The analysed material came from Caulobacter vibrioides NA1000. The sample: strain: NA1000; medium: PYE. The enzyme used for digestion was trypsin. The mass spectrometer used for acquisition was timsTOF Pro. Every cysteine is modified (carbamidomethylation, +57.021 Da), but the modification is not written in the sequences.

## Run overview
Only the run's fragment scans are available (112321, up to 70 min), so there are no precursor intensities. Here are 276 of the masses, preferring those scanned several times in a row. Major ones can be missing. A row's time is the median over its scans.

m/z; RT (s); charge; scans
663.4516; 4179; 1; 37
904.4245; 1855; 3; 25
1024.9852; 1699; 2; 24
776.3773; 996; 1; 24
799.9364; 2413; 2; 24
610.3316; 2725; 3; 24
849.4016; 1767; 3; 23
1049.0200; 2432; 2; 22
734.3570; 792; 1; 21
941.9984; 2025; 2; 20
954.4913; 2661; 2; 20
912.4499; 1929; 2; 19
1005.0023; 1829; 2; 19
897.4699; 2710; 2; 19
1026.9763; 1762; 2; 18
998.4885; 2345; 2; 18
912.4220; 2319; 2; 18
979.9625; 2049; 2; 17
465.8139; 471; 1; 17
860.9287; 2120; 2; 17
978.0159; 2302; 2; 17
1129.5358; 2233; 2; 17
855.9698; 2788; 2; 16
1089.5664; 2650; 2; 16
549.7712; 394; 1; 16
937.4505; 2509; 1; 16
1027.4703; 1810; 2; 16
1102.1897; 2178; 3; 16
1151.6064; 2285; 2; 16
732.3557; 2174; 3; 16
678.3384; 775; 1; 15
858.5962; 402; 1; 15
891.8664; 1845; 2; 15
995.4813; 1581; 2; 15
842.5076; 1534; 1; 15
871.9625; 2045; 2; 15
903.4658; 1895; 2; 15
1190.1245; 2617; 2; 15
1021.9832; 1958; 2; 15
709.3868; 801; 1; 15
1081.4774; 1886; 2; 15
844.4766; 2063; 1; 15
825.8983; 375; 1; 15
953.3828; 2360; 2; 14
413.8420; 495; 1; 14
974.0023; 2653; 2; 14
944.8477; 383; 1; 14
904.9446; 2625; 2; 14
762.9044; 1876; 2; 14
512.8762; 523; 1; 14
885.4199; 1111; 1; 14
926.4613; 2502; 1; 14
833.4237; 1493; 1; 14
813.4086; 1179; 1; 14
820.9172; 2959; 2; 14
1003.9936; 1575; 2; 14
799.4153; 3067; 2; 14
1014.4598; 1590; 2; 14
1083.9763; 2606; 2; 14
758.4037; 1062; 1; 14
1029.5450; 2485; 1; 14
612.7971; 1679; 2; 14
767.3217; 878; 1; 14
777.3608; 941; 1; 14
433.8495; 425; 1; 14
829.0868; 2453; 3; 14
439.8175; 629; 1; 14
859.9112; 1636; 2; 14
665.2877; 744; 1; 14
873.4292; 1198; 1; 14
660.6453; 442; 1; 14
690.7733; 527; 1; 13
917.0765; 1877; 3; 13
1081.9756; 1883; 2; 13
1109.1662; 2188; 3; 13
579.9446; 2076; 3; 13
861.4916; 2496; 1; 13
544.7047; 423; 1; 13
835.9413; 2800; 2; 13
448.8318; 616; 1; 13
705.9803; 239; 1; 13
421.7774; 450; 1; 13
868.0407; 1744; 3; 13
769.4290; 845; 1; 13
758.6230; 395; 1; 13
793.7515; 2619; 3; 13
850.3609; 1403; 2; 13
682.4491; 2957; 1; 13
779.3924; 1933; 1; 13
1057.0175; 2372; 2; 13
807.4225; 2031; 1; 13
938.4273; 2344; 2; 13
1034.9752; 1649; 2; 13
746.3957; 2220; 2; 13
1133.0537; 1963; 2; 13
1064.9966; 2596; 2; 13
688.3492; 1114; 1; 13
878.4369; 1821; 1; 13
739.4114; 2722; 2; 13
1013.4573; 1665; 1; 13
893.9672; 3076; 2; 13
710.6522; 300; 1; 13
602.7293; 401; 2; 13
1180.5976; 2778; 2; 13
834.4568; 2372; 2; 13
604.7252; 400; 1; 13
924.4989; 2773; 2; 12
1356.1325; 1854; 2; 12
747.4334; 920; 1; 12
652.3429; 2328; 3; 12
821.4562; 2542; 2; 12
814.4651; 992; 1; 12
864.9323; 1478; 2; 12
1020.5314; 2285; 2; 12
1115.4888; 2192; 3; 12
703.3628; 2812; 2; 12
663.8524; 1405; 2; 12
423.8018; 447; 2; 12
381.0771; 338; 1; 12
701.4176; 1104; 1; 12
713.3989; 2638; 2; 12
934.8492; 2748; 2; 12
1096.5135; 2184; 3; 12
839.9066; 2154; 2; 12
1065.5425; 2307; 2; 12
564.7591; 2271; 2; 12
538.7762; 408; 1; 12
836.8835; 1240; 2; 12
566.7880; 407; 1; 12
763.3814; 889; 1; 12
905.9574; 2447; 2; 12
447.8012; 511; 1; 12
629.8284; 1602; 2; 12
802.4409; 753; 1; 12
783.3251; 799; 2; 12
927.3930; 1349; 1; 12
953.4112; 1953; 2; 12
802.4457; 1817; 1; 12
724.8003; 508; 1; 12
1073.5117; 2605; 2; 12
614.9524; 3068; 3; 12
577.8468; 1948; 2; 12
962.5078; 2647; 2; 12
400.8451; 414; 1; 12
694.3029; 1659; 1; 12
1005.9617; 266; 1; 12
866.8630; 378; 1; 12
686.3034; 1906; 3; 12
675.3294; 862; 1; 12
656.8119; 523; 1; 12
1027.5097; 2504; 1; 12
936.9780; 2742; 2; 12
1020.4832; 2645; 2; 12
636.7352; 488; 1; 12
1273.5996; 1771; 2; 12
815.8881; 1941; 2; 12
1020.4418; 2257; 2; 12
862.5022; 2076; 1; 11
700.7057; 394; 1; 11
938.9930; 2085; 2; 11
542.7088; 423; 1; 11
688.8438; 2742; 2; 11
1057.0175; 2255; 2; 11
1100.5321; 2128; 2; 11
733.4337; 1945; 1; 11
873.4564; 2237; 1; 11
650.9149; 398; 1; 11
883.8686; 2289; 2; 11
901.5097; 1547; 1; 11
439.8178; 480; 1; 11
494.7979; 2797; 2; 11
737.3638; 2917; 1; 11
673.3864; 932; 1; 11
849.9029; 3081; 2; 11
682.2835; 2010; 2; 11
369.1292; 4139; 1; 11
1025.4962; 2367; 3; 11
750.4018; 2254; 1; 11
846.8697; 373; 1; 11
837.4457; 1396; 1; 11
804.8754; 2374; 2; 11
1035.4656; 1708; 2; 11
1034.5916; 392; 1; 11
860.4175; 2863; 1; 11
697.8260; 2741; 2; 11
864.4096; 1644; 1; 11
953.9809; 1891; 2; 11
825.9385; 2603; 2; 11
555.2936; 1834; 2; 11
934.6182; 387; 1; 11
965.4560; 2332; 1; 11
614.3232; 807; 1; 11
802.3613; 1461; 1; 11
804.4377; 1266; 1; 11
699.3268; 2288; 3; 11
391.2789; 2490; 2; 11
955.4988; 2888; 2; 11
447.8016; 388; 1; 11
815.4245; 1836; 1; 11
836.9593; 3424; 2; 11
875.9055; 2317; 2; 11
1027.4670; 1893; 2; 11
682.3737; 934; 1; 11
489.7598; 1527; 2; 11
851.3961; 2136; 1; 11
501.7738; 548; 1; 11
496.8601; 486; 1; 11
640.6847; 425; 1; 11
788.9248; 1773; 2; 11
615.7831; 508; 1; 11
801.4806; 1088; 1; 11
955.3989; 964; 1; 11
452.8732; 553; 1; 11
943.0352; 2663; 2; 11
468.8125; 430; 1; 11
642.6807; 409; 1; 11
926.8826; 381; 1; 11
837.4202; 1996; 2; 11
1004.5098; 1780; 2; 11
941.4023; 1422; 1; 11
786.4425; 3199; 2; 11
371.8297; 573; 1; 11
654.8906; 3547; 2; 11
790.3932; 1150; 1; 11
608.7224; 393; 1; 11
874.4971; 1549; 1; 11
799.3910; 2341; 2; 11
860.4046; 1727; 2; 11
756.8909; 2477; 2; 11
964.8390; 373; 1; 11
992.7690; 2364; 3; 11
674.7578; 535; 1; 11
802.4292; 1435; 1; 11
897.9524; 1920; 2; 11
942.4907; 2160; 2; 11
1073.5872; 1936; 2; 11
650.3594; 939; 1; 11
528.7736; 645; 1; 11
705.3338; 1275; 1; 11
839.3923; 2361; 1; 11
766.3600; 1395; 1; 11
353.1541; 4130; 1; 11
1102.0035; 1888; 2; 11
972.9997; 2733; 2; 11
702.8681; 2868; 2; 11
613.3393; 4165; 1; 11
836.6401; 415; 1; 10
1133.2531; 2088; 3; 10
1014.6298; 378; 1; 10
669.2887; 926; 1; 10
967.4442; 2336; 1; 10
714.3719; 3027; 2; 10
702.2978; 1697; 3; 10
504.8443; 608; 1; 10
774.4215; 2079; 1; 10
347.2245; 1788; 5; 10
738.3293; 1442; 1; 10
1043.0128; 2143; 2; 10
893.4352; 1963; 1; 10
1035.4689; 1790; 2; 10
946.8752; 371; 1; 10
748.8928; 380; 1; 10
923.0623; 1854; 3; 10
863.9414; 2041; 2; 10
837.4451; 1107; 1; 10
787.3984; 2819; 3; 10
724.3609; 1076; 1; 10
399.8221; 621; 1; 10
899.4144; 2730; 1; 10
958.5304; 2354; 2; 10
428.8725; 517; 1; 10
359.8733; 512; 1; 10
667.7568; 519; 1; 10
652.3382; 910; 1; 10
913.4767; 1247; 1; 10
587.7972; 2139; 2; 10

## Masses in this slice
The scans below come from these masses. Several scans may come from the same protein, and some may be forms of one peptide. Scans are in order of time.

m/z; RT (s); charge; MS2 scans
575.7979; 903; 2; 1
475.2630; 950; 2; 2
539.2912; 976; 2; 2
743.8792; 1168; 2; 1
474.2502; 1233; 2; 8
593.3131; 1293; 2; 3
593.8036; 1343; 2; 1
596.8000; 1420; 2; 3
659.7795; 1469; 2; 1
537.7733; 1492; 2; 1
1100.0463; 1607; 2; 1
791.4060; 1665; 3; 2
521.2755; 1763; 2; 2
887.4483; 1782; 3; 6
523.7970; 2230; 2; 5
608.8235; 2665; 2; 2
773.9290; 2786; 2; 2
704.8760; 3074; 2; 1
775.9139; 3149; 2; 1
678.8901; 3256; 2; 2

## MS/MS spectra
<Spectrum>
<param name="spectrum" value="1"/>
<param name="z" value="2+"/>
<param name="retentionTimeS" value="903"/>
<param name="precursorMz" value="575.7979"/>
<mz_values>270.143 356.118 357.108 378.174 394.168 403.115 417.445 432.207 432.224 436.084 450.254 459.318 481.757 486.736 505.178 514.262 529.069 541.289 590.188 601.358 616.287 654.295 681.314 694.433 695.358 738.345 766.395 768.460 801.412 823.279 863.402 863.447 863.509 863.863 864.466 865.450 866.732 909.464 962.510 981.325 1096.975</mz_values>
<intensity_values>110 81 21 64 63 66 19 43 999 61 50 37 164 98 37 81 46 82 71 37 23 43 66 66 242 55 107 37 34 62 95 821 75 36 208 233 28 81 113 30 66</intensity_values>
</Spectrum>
Fragment ions: 450.254 is y4, 695.358 is y7, 766.395 is y8, 863.447 is y9, 432.224 is y9²⁺, 962.510 is y10, 481.757 is y10²⁺, 270.143 is b3-H2O
Possible sequences:
* TSVPASSATTTK | 90%

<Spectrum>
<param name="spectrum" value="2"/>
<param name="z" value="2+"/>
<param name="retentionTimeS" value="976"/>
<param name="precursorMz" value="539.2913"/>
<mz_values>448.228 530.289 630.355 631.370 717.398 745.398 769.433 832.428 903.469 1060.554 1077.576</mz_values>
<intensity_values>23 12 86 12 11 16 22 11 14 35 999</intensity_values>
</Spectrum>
Fragment ions: 630.355 is y6, 448.228 is b4, 745.398 is b7, 832.428 is b8, 903.469 is b9, 769.433 is y7-NH3, 717.398 is a7, 530.289 is parent-H2O²⁺, 1077.576 is parent
Possible sequences:
* AGYRPTVSAR | 90%

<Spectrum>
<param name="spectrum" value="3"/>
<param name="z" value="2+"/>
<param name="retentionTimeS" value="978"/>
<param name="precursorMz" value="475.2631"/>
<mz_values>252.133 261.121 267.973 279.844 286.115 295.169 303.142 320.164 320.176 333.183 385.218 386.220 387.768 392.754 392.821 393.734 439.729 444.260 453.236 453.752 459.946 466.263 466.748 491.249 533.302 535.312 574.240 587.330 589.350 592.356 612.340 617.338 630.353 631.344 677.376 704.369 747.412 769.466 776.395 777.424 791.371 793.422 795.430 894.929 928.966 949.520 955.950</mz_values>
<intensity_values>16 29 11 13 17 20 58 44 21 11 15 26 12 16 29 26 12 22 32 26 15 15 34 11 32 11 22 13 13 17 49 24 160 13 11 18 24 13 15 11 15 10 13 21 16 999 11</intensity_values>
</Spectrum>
Against scan 2, this peptide measures about 128.06 Da lighter. The peaks in common include that scan's y6. Shifted by that mass: scan 2's b4 to 320.176 (b2 here), b7 to 617.338 (b5 here), b8 to 704.369 (b6 here).
Fragment ions: 333.183 is y3, 533.302 is y5, 630.353 is y6, 393.734 is y7²⁺, 320.176 is b2, 617.338 is b5, 704.369 is b6, 612.340 is y6-H2O, 385.218 is y7-NH3²⁺, 303.142 is b2-NH3, 466.263 is parent-H2O²⁺, 466.748 is parent-NH3²⁺, 949.520 is parent
Possible sequences:
* YRPTVSAR | 98%

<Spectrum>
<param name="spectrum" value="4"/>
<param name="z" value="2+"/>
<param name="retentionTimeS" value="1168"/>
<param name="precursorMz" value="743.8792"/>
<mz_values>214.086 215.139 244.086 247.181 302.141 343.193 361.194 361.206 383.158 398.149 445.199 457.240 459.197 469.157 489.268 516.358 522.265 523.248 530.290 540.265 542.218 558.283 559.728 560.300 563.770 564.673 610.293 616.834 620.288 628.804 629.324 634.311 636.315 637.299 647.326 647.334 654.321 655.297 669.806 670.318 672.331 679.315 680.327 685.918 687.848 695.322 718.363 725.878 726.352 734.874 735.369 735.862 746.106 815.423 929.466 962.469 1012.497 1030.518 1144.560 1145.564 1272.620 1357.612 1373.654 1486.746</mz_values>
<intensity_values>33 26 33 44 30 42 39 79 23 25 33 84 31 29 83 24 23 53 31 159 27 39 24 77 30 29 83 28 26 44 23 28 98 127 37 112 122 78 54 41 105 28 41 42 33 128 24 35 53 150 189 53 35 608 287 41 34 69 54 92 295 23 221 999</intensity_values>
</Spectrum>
Fragment ions: 361.206 is y3, 489.268 is y5, 560.300 is y6, 647.334 is y7, 718.363 is y8, 815.423 is y9, 929.466 is y10, 1030.518 is y11, 1144.560 is y12, 1272.620 is y14, 1373.654 is y15, 215.139 is b2, 343.193 is b4, 457.240 is b5, 558.283 is b6, 672.331 is b7, 629.324 is y7-H2O, 1012.497 is y11-H2O, 563.770 is y12-H2O²⁺, 654.321 is b7-H2O, 655.297 is b7-NH3, 530.290 is a6, 734.874 is parent-H2O²⁺, 735.369 is parent-NH3²⁺, 1486.746 is parent
Possible sequences:
* ITGANTNPASAGADVK | 99%

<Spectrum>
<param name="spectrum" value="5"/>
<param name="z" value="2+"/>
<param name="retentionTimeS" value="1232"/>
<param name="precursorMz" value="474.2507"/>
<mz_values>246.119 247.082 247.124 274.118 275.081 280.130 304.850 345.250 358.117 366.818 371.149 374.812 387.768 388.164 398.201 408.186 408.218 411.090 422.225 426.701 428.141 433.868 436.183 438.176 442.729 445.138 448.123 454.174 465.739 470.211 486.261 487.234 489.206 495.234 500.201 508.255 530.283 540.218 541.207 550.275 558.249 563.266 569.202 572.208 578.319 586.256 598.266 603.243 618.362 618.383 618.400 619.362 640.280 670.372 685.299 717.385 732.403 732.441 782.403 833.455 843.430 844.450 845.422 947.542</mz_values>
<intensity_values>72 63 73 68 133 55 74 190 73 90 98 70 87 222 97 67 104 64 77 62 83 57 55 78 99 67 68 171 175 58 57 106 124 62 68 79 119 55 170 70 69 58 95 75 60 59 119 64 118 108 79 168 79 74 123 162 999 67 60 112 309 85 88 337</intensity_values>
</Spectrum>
Fragment ions: 345.250 is y3, 618.362 is y5, 732.403 is y6, 833.455 is y7, 408.218 is y7-H2O²⁺, 685.299 is b6-NH3, 465.739 is parent-NH3²⁺, 388.164 is internal-NCL, 487.234 is internal-NCLV
Possible sequences:
* NTNCLVVK | 95%

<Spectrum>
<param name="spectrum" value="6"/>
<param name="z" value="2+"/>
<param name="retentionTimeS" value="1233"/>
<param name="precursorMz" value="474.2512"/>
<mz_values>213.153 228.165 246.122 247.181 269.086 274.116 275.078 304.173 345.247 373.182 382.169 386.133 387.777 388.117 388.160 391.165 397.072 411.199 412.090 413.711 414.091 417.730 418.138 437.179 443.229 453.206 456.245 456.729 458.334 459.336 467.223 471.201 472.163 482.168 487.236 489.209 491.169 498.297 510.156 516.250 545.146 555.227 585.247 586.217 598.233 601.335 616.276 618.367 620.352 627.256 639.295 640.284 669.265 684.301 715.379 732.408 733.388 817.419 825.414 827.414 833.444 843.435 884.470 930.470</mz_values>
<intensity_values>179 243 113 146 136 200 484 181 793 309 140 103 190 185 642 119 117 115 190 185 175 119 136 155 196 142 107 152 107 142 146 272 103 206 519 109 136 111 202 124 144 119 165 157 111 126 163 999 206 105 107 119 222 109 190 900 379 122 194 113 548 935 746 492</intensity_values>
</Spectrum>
The same precursor as scan 5 and at about the same time. Shared peaks include that scan's y3, y5, y6 and y7.
Fragment ions: 345.247 is y3, 458.334 is y4, 618.367 is y5, 732.408 is y6, 833.444 is y7, 601.335 is y5-NH3, 715.379 is y6-NH3, 472.163 is b4-H2O, 585.247 is b5-H2O, 586.217 is b5-NH3, 684.301 is b6-H2O, 487.236 is internal-NCLV
Possible sequences:
* NTNCLVVK | 99%

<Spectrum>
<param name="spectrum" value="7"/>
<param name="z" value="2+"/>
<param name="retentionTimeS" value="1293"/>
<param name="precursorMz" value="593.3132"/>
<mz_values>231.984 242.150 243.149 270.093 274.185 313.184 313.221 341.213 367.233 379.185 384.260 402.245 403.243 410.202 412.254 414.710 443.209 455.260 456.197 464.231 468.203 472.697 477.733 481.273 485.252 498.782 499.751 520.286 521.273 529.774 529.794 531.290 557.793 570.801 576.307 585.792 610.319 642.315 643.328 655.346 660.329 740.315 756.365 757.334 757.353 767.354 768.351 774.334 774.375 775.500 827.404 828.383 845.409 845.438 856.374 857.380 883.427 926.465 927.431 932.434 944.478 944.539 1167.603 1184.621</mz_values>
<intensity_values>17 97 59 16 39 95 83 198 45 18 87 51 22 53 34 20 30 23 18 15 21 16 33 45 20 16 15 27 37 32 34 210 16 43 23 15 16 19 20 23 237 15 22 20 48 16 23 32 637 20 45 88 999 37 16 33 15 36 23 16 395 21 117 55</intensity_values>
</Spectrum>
Fragment ions: 274.185 is y2, 402.245 is y3, 531.290 is y4, 660.329 is y5, 774.375 is y6, 845.409 is y7, 944.478 is y8, 557.793 is y10²⁺, 242.150 is b3, 341.213 is b4, 412.254 is b5, 655.346 is b7, 642.315 is y5-H2O, 756.365 is y6-H2O, 757.353 is y6-NH3, 827.404 is y7-H2O, 828.383 is y7-NH3, 926.465 is y8-H2O, 464.231 is y8-NH3²⁺, 520.286 is y9-H2O²⁺, 767.354 is b8-NH3, 313.221 is a4, 384.260 is a5
Possible sequences:
* AGLVANEEQVR | 99%

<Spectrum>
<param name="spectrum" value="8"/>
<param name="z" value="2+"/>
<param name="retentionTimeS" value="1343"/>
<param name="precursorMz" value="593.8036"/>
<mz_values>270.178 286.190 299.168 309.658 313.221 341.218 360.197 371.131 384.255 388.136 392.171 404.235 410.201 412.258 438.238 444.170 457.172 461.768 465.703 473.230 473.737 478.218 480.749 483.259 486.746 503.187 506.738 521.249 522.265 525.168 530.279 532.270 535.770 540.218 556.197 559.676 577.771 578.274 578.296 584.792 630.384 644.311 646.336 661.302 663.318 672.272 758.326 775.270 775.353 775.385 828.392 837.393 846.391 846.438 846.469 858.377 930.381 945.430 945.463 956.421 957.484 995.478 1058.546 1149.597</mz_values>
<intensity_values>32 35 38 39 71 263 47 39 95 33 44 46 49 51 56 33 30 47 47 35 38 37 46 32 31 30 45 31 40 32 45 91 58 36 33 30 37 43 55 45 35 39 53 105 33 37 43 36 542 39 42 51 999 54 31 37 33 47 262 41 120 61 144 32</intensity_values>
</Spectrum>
Compared with scan 7, the neutral mass is about 0.98 Da heavier. The peaks in common include that scan's b4 and b5. Shifted by that mass: scan 7's y4 to 532.270, y5 to 661.302, y6 to 775.353, y7 to 846.391, y8 to 945.463.
Fragment ions: 532.270 is y4, 661.302 is y5, 775.353 is y6, 846.391 is y7, 945.463 is y8, 473.230 is y8²⁺, 1058.546 is y9, 341.218 is b4, 412.258 is b5, 758.326 is y6-NH3, 828.392 is y7-H2O, 995.478 is b10-NH3, 313.221 is a4, 584.792 is parent-H2O²⁺, 270.178 is internal-GLV, 388.136 is internal-EEQ(deam), 444.170 is internal-ANEE
Possible sequences:
* AGLVANEEQ(deam)VR | 95%

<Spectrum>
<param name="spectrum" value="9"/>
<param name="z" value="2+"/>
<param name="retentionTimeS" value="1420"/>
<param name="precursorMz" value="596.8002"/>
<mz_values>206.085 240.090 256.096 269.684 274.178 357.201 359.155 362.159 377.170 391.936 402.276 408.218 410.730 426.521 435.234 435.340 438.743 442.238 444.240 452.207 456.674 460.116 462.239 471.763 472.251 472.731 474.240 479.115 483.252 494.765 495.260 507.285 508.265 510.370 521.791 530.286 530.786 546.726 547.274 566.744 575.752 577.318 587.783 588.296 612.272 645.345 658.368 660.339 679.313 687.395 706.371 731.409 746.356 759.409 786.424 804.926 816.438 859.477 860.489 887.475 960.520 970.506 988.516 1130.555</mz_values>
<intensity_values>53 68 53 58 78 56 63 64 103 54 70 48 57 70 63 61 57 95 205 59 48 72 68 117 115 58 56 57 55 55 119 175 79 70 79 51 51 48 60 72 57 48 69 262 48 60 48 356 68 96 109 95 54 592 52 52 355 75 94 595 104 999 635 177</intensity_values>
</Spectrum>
Fragment ions: 377.170 is y4, 462.239 is b4, 660.339 is b6, 759.409 is b7, 816.438 is b8, 887.475 is b9, 444.240 is b9²⁺, 988.516 is b10, 494.765 is b10²⁺, 530.286 is b11²⁺, 359.155 is y4-H2O, 435.234 is b9-H2O²⁺, 970.506 is b10-H2O, 859.477 is a9, 588.296 is parent-NH3²⁺, 530.786 is b11²⁺+i
Possible sequences:
* TGFRPTVGATAD | 99%

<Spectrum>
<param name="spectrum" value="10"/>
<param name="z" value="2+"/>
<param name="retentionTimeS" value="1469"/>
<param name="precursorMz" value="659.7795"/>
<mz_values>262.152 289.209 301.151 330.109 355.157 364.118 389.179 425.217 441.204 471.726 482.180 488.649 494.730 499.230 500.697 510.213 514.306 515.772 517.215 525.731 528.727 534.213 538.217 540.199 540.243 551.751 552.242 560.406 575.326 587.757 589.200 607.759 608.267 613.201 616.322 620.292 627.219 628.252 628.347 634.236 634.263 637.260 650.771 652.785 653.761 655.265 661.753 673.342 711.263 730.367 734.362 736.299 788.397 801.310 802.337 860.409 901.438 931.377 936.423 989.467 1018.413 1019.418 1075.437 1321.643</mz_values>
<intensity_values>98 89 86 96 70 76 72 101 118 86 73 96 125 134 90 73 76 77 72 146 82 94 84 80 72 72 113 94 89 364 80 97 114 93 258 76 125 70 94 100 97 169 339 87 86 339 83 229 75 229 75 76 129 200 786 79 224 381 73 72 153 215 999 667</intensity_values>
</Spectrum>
Fragment ions: 262.152 is y2, 425.217 is y3, 540.243 is y4, 655.265 is y5, 802.337 is y6, 931.377 is y7, 1018.413 is y8, 1075.437 is y9, 538.217 is y9²⁺, 587.757 is y10²⁺, 301.151 is b4, 637.260 is y5-H2O, 607.759 is y11-NH3²⁺, 650.771 is parent-H2O²⁺
Possible sequences:
* SGVGSQ(deam)FDDYSR | 99%

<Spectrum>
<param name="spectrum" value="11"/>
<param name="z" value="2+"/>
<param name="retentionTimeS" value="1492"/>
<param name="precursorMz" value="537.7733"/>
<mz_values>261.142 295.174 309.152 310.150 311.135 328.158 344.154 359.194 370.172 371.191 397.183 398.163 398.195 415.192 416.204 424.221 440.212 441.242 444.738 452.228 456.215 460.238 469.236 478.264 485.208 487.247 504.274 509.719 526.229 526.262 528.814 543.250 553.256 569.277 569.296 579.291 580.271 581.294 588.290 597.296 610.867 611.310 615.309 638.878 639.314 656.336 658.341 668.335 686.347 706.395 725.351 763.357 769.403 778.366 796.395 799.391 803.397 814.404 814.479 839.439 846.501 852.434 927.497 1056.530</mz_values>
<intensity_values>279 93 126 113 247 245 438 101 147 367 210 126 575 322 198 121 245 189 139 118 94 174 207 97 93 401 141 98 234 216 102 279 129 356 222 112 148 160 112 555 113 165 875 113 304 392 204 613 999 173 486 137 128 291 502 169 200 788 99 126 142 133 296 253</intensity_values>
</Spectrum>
Fragment ions: 261.142 is y2, 460.238 is y4, 588.290 is y5, 803.397 is y8, 359.194 is b4, 487.247 is b6, 615.309 is b7, 686.347 is b8, 814.404 is b9, 927.497 is b10, 371.191 is y3-H2O, 469.236 is b6-H2O, 597.296 is b7-H2O, 668.335 is b8-H2O, 796.395 is b9-H2O, 344.154 is internal-SGAQ, 441.242 is internal-QAQL
Possible sequences:
* ASLSGAQAQLE | 99%

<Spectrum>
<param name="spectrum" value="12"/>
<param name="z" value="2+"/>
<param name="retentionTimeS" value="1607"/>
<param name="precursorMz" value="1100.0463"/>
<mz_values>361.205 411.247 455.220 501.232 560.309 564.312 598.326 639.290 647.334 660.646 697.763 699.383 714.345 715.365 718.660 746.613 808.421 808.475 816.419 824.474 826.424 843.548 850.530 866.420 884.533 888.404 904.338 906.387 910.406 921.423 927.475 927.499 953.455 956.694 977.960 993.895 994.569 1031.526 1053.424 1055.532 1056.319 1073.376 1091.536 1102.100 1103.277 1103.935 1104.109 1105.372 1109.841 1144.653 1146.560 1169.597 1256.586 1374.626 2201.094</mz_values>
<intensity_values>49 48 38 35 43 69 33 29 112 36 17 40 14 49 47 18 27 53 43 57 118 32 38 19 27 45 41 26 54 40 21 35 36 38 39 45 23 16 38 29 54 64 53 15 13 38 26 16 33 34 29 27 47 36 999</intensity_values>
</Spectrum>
Against scan 4, this peptide measures about 712.33 Da heavier. The peaks in common include that scan's y3, y6 and y7. Shifted by that mass: that scan's b2 to 927.475 (b10 here), b4 to 1055.532 (b12 here), b5 to 1169.597 (b13 here).
Fragment ions: 361.205 is y3, 560.309 is y6, 647.334 is y7, 598.326 is b7, 826.424 is b9, 927.475 is b10, 1055.532 is b12, 1169.597 is b13, 808.421 is b9-H2O, 1091.536 is parent-NH3²⁺
Possible sequences:
* PTVGATADITGANTNPASAGADVK | 90%

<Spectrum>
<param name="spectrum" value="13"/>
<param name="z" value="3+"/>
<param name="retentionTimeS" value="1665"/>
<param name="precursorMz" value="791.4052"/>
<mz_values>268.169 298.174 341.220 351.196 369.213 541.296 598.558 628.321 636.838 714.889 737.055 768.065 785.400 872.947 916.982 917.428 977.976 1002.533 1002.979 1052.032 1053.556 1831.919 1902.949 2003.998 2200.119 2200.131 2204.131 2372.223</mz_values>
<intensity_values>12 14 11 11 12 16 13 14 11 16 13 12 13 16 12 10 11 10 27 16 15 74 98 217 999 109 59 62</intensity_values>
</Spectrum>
Fragment ions: 636.838 is y11²⁺, 714.889 is y12²⁺, 872.947 is y15²⁺, 1831.919 is y16, 1902.949 is y17, 2003.998 is y18, 1052.032 is y19²⁺, 2200.119 is y20, 369.213 is b4, 541.296 is b6, 628.321 is b7, 351.196 is b4-H2O, 341.220 is a4, 785.400 is parent-H2O³⁺, 298.174 is internal-TPV
Possible sequences:
* ATPVTASGCVRPVENTNCLVVK | 90%

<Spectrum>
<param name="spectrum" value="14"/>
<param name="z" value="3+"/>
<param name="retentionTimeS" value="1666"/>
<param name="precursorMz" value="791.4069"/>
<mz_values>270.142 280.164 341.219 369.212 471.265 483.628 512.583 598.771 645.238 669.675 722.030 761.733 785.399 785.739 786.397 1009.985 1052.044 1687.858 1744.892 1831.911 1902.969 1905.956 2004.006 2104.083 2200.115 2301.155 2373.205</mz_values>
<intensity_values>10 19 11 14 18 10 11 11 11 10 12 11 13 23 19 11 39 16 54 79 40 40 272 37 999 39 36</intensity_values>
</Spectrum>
The same precursor as scan 13 and at about the same time. The peaks in common include scan 13's b4, y16, y17, y18, y19²⁺ and y20.
Fragment ions: 1687.858 is y14, 1744.892 is y15, 1831.911 is y16, 1902.969 is y17, 2004.006 is y18, 1052.044 is y19²⁺, 2200.115 is y20, 2301.155 is y21, 270.142 is b3, 369.212 is b4, 341.219 is a4, 785.399 is parent-H2O³⁺, 785.739 is parent-NH3³⁺
Possible sequences:
* ATPVTASGCVRPVENTNCLVVK | 90%

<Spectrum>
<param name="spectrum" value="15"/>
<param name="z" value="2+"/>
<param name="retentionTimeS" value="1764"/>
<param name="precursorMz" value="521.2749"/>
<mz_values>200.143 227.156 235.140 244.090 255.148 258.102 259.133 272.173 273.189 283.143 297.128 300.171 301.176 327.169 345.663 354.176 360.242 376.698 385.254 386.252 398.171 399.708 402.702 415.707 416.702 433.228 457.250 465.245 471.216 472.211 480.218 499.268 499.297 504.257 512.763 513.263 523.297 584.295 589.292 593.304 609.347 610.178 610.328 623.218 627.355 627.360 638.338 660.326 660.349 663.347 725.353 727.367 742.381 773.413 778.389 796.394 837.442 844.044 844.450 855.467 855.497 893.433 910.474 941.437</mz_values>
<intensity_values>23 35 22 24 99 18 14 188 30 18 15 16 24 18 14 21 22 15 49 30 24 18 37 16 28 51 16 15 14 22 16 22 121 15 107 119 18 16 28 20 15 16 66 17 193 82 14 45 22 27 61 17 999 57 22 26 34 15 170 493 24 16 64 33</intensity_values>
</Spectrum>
Fragment ions: 272.173 is y2, 385.254 is y3, 499.297 is y4, 627.355 is y5, 742.381 is y6, 855.467 is y7, 300.171 is b2, 255.148 is y2-NH3, 610.328 is y5-NH3, 725.353 is y6-NH3, 512.763 is parent-NH3²⁺, 244.090 is internal-DQ, 471.216 is internal-LDQN, 513.263 is parent-NH3²⁺+i
Possible sequences:
* WLDQNLPR | 99%

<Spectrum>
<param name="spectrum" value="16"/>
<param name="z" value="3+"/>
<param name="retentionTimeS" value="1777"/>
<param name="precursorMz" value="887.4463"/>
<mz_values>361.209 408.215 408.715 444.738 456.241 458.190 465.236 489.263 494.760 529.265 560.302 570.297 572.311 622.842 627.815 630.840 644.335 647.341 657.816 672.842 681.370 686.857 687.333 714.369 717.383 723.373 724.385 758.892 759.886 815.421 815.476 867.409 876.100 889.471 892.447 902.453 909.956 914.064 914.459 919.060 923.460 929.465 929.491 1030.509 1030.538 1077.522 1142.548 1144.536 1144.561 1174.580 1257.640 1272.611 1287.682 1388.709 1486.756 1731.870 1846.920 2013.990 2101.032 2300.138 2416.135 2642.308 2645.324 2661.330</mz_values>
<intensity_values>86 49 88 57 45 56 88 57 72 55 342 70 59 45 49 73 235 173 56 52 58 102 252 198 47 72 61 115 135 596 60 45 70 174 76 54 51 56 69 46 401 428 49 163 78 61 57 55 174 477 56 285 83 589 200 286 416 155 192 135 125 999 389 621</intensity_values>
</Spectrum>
Relative to scan 12, this peptide measures about 461.24 Da heavier. Shared peaks include that scan's y3, y6 and y7. Shifted by that mass: scan 12's b9 to 1287.682 (b13 here), b10 to 1388.709 (b14 here).
Fragment ions: 361.209 is y3, 489.263 is y5, 560.302 is y6, 647.341 is y7, 815.421 is y9, 408.215 is y9²⁺, 929.465 is y10, 465.236 is y10²⁺, 1030.509 is y11, 1144.561 is y12, 1272.611 is y14, 687.333 is y15²⁺, 1486.756 is y16, 408.715 is b8²⁺, 494.760 is b10²⁺, 1174.580 is b12, 1287.682 is b13, 644.335 is b13²⁺, 1388.709 is b14, 723.373 is b15²⁺, 758.892 is b16²⁺, 1731.870 is b18, 923.460 is b19²⁺, 2013.990 is b21, 2101.032 is b22, 2300.138 is b25, 456.241 is y10-H2O²⁺, 627.815 is y14-H2O²⁺, 714.369 is b15-H2O²⁺, 914.459 is b19-H2O²⁺, 1077.522 is b23-H2O²⁺
Possible sequences:
* TGFRPTVGATADITGANTNPASAGADVK | 99%

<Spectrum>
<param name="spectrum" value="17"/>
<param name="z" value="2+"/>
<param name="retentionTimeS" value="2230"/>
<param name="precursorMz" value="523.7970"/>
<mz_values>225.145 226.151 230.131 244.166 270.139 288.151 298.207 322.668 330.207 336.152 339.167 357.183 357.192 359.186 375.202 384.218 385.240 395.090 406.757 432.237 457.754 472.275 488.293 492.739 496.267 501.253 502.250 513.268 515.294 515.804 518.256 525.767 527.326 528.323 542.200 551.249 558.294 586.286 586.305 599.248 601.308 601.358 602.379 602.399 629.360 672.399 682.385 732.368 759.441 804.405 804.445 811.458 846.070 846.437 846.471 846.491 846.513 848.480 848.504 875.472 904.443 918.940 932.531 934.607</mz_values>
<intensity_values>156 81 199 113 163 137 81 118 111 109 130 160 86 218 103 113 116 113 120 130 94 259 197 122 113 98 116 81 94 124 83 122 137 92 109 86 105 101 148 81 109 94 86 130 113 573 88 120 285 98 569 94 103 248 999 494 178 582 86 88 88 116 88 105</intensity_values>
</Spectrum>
Fragment ions: 244.166 is y2, 375.202 is y3, 488.293 is y4, 759.441 is y7, 846.471 is y8, 288.151 is b3, 672.399 is b7, 357.192 is y3-H2O, 357.183 is b4-H2O, 515.294 is parent-NH3²⁺, 385.240 is internal-SALL
Possible sequences:
* SLSSALLMPK | 98%

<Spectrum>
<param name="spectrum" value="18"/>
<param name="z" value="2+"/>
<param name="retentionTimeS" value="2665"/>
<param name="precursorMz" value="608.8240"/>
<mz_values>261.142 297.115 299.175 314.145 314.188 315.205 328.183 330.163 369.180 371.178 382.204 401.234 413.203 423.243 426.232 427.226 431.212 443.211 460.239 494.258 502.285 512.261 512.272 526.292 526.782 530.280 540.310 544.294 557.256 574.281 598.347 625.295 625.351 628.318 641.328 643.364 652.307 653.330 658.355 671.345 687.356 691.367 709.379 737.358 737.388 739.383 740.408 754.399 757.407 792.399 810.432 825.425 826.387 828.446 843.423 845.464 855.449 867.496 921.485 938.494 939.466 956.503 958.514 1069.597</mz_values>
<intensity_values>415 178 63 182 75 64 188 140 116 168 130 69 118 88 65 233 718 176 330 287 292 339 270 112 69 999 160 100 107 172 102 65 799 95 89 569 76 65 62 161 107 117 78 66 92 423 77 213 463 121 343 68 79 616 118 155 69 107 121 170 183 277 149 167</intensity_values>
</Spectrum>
Fragment ions: 261.142 is y2, 460.239 is y4, 574.281 is y5, 431.212 is b4, 530.280 is b5, 643.364 is b6, 757.407 is b7, 828.446 is b8, 956.503 is b9, 443.211 is y4-NH3, 557.256 is y5-NH3, 413.203 is b4-H2O, 512.272 is b5-H2O, 625.351 is b6-H2O, 810.432 is b8-H2O, 938.494 is b9-H2O, 502.285 is a5, 314.145 is internal-NAQ, 328.183 is internal-LDV, 330.163 is internal-TLD, 427.226 is internal-LNAQ
Possible sequences:
* TTLDVLNAQLE | 99%

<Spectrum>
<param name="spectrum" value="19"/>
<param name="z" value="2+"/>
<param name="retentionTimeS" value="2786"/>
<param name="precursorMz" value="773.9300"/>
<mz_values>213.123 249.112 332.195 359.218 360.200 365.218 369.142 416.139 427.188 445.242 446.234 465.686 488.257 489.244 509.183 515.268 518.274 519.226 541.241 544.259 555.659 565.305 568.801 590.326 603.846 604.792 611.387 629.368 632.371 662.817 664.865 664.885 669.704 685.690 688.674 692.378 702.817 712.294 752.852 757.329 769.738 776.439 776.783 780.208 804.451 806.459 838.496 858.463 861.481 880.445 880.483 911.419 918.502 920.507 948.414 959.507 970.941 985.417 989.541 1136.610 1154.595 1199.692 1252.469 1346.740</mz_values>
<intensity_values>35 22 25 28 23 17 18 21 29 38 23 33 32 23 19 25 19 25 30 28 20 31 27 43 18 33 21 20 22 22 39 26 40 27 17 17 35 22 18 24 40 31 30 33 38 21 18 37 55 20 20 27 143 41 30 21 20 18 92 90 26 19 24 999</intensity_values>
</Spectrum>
Fragment ions: 590.326 is y5, 804.451 is y7, 861.481 is y8, 918.502 is y9, 989.541 is y10, 1136.610 is y11, 568.801 is y11²⁺, 1346.740 is y13, 629.368 is b6, 664.865 is y13-H2O²⁺, 332.195 is internal-LFA
Possible sequences:
* SIPLFAGGLTTSQVR | 99%

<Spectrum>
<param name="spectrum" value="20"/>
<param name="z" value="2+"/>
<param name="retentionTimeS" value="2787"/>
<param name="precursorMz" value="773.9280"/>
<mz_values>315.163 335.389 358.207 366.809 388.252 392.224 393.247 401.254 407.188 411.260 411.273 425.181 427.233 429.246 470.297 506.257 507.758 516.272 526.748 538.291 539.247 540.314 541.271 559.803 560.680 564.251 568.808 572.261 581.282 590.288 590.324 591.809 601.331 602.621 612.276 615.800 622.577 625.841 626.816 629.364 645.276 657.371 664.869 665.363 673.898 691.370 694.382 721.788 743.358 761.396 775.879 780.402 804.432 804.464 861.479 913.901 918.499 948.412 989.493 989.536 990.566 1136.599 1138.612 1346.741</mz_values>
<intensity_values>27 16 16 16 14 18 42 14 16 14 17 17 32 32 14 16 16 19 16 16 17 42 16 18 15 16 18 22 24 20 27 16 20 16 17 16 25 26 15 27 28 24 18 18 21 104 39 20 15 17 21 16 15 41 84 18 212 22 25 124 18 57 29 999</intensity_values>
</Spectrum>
The same precursor as scan 19 and at about the same time. Shared peaks include scan 19's y5, y7, y8, y9, y10, y11, y11²⁺ and y13.
Fragment ions: 590.324 is y5, 691.370 is y6, 804.464 is y7, 861.479 is y8, 918.499 is y9, 989.536 is y10, 1136.599 is y11, 568.808 is y11²⁺, 1346.741 is y13, 411.260 is b4, 629.364 is b6, 559.803 is y11-H2O²⁺, 664.869 is y13-H2O²⁺, 665.363 is y13-NH3²⁺, 393.247 is b4-H2O, 540.314 is b5-H2O, 315.163 is internal-SQV, 429.246 is internal-PLFA
Possible sequences:
* SIPLFAGGLTTSQVR | 99%

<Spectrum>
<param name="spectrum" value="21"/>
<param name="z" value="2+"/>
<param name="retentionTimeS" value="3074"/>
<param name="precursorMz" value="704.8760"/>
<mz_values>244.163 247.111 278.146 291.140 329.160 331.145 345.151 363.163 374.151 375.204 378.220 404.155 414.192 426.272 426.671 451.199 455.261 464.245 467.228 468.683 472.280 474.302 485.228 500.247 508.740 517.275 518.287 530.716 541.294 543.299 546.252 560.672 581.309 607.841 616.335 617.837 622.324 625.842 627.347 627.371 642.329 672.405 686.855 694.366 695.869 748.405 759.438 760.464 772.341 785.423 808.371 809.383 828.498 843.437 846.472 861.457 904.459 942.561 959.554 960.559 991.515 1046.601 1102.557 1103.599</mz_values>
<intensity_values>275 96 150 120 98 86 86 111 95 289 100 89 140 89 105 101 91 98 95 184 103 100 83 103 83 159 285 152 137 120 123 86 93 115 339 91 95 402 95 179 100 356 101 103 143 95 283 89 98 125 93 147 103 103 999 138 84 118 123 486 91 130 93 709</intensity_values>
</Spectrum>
Compared with scan 17, the neutral mass is about 362.16 Da heavier. Recurring here: that scan's y2, y3, y7 and y8.
Fragment ions: 244.163 is y2, 375.204 is y3, 672.405 is y6, 759.438 is y7, 846.472 is y8, 959.554 is y9, 1046.601 is y10, 1103.599 is y11, 625.842 is y12²⁺, 363.163 is b4, 808.371 is b9, 543.299 is y11-H2O²⁺, 345.151 is b4-H2O, 278.146 is a3, 695.869 is parent-H2O²⁺
Possible sequences:
* SAFGSLSSALLMPK | 99%

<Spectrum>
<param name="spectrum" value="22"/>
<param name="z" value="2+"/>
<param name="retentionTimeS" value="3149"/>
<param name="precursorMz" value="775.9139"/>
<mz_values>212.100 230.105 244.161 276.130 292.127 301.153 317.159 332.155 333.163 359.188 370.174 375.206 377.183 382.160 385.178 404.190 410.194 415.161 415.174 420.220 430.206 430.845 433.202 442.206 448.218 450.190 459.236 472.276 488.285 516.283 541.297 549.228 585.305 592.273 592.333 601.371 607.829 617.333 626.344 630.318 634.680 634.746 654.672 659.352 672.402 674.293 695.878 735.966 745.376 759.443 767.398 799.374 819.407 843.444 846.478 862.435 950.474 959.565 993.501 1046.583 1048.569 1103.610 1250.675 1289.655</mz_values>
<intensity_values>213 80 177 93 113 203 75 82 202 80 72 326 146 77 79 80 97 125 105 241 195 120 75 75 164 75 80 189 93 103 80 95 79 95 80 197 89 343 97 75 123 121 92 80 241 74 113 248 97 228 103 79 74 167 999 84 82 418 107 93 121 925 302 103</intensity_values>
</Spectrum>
Compared with scan 21, the neutral mass is about 142.08 Da heavier. Recurring here: that scan's y2, y3, y6, y7, y8, y9, y10 and y11.
Fragment ions: 244.161 is y2, 375.206 is y3, 488.285 is y4, 601.371 is y5, 672.402 is y6, 759.443 is y7, 846.478 is y8, 959.565 is y9, 1046.583 is y10, 1103.610 is y11, 1250.675 is y12, 301.153 is b4, 448.218 is b5, 592.273 is b7, 950.474 is b11, 617.333 is y12-NH3²⁺, 695.878 is y14-H2O²⁺, 212.100 is b3-H2O, 430.206 is b5-H2O, 1289.655 is b14-H2O, 767.398 is parent-NH3²⁺, 292.127 is internal-FGS, 377.183 is internal-ASAF
Possible sequences:
* AASAFGSLSSALLMPK | 99%

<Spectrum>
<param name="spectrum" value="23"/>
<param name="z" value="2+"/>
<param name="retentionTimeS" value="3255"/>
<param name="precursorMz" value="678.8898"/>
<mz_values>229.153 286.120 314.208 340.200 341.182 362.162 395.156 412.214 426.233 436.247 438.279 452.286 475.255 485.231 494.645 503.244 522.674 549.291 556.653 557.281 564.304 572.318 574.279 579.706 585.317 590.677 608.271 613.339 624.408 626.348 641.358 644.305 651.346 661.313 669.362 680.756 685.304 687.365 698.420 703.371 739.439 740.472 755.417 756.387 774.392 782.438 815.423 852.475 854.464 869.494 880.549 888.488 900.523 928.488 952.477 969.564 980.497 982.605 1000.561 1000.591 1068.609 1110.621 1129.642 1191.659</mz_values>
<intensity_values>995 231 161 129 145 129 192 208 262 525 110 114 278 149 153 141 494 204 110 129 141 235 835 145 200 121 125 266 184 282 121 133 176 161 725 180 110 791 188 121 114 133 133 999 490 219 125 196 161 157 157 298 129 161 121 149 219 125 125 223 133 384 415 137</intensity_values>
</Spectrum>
Fragment ions: 229.153 is y2, 503.244 is b6, 574.279 is b7, 687.365 is b8, 774.392 is b9, 1000.561 is b11, 452.286 is y4-H2O, 485.231 is b6-H2O, 756.387 is b9-H2O, 314.208 is internal-LSI
Possible sequences:
* LSGSSAALSIIQPL | 90%

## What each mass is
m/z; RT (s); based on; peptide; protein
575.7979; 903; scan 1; TSVPASSATTTK; Lipoprotein (A0A0H3CC11)
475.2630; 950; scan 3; YRPTVSAR; rsaFb
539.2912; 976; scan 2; AGYRPTVSAR; rsaFb
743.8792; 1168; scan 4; ITGANTNPASAGADVK; rsaFb
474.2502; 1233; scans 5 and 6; NTNCLVVK; Lipoprotein (A0A0H3CC11)
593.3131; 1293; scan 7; AGLVANEEQVR; rsaFb
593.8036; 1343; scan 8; AGLVANEEQ(deam)VR; rsaFb
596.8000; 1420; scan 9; TGFRPTVGATAD; rsaFb
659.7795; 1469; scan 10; SGVGSQ(deam)FDDYSR; rsaFb
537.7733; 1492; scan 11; ASLSGAQAQLE; rsaFb
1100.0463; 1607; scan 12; PTVGATADITGANTNPASAGADVK; rsaFb
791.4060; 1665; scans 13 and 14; ATPVTASGCVRPVENTNCLVVK; Lipoprotein (A0A0H3CC11)
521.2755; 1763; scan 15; WLDQNLPR; popZ
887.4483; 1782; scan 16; TGFRPTVGATADITGANTNPASAGADVK; rsaFb
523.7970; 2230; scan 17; SLSSALLMPK; popZ
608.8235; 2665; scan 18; TTLDVLNAQLE; rsaFb
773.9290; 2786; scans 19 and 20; SIPLFAGGLTTSQVR; rsaFb
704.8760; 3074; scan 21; SAFGSLSSALLMPK; popZ
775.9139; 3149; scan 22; AASAFGSLSSALLMPK; popZ
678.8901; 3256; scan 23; LSGSSAALSIIQPL; rsaFb

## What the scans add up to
- Scans 1, 5, 6, 13 and 14: 3 peptides of Lipoprotein (CCNA_03313, A0A0H3CC11). These scans cover residues 41-62 and 117-128 of its 138 residues.
- Scans 2, 3, 4, 7, 8, 9, 10, 11, 12, 16, 18, 19, 20 and 23: 12 peptides of Type I secretion outer membrane protein rsaFb (rsaFb, A0A0H3C7S5). These scans cover residues 66-107, 199-209, 273-282, 293-304, 313-327, 363-373 and 392-402 of its 483 residues.
- Scans 15, 17, 21 and 22: 4 peptides of Pole-organizing protein popZ (popZ, A0A0H3C7Y4). These scans cover residues 116-131 and 151-158 of its 177 residues.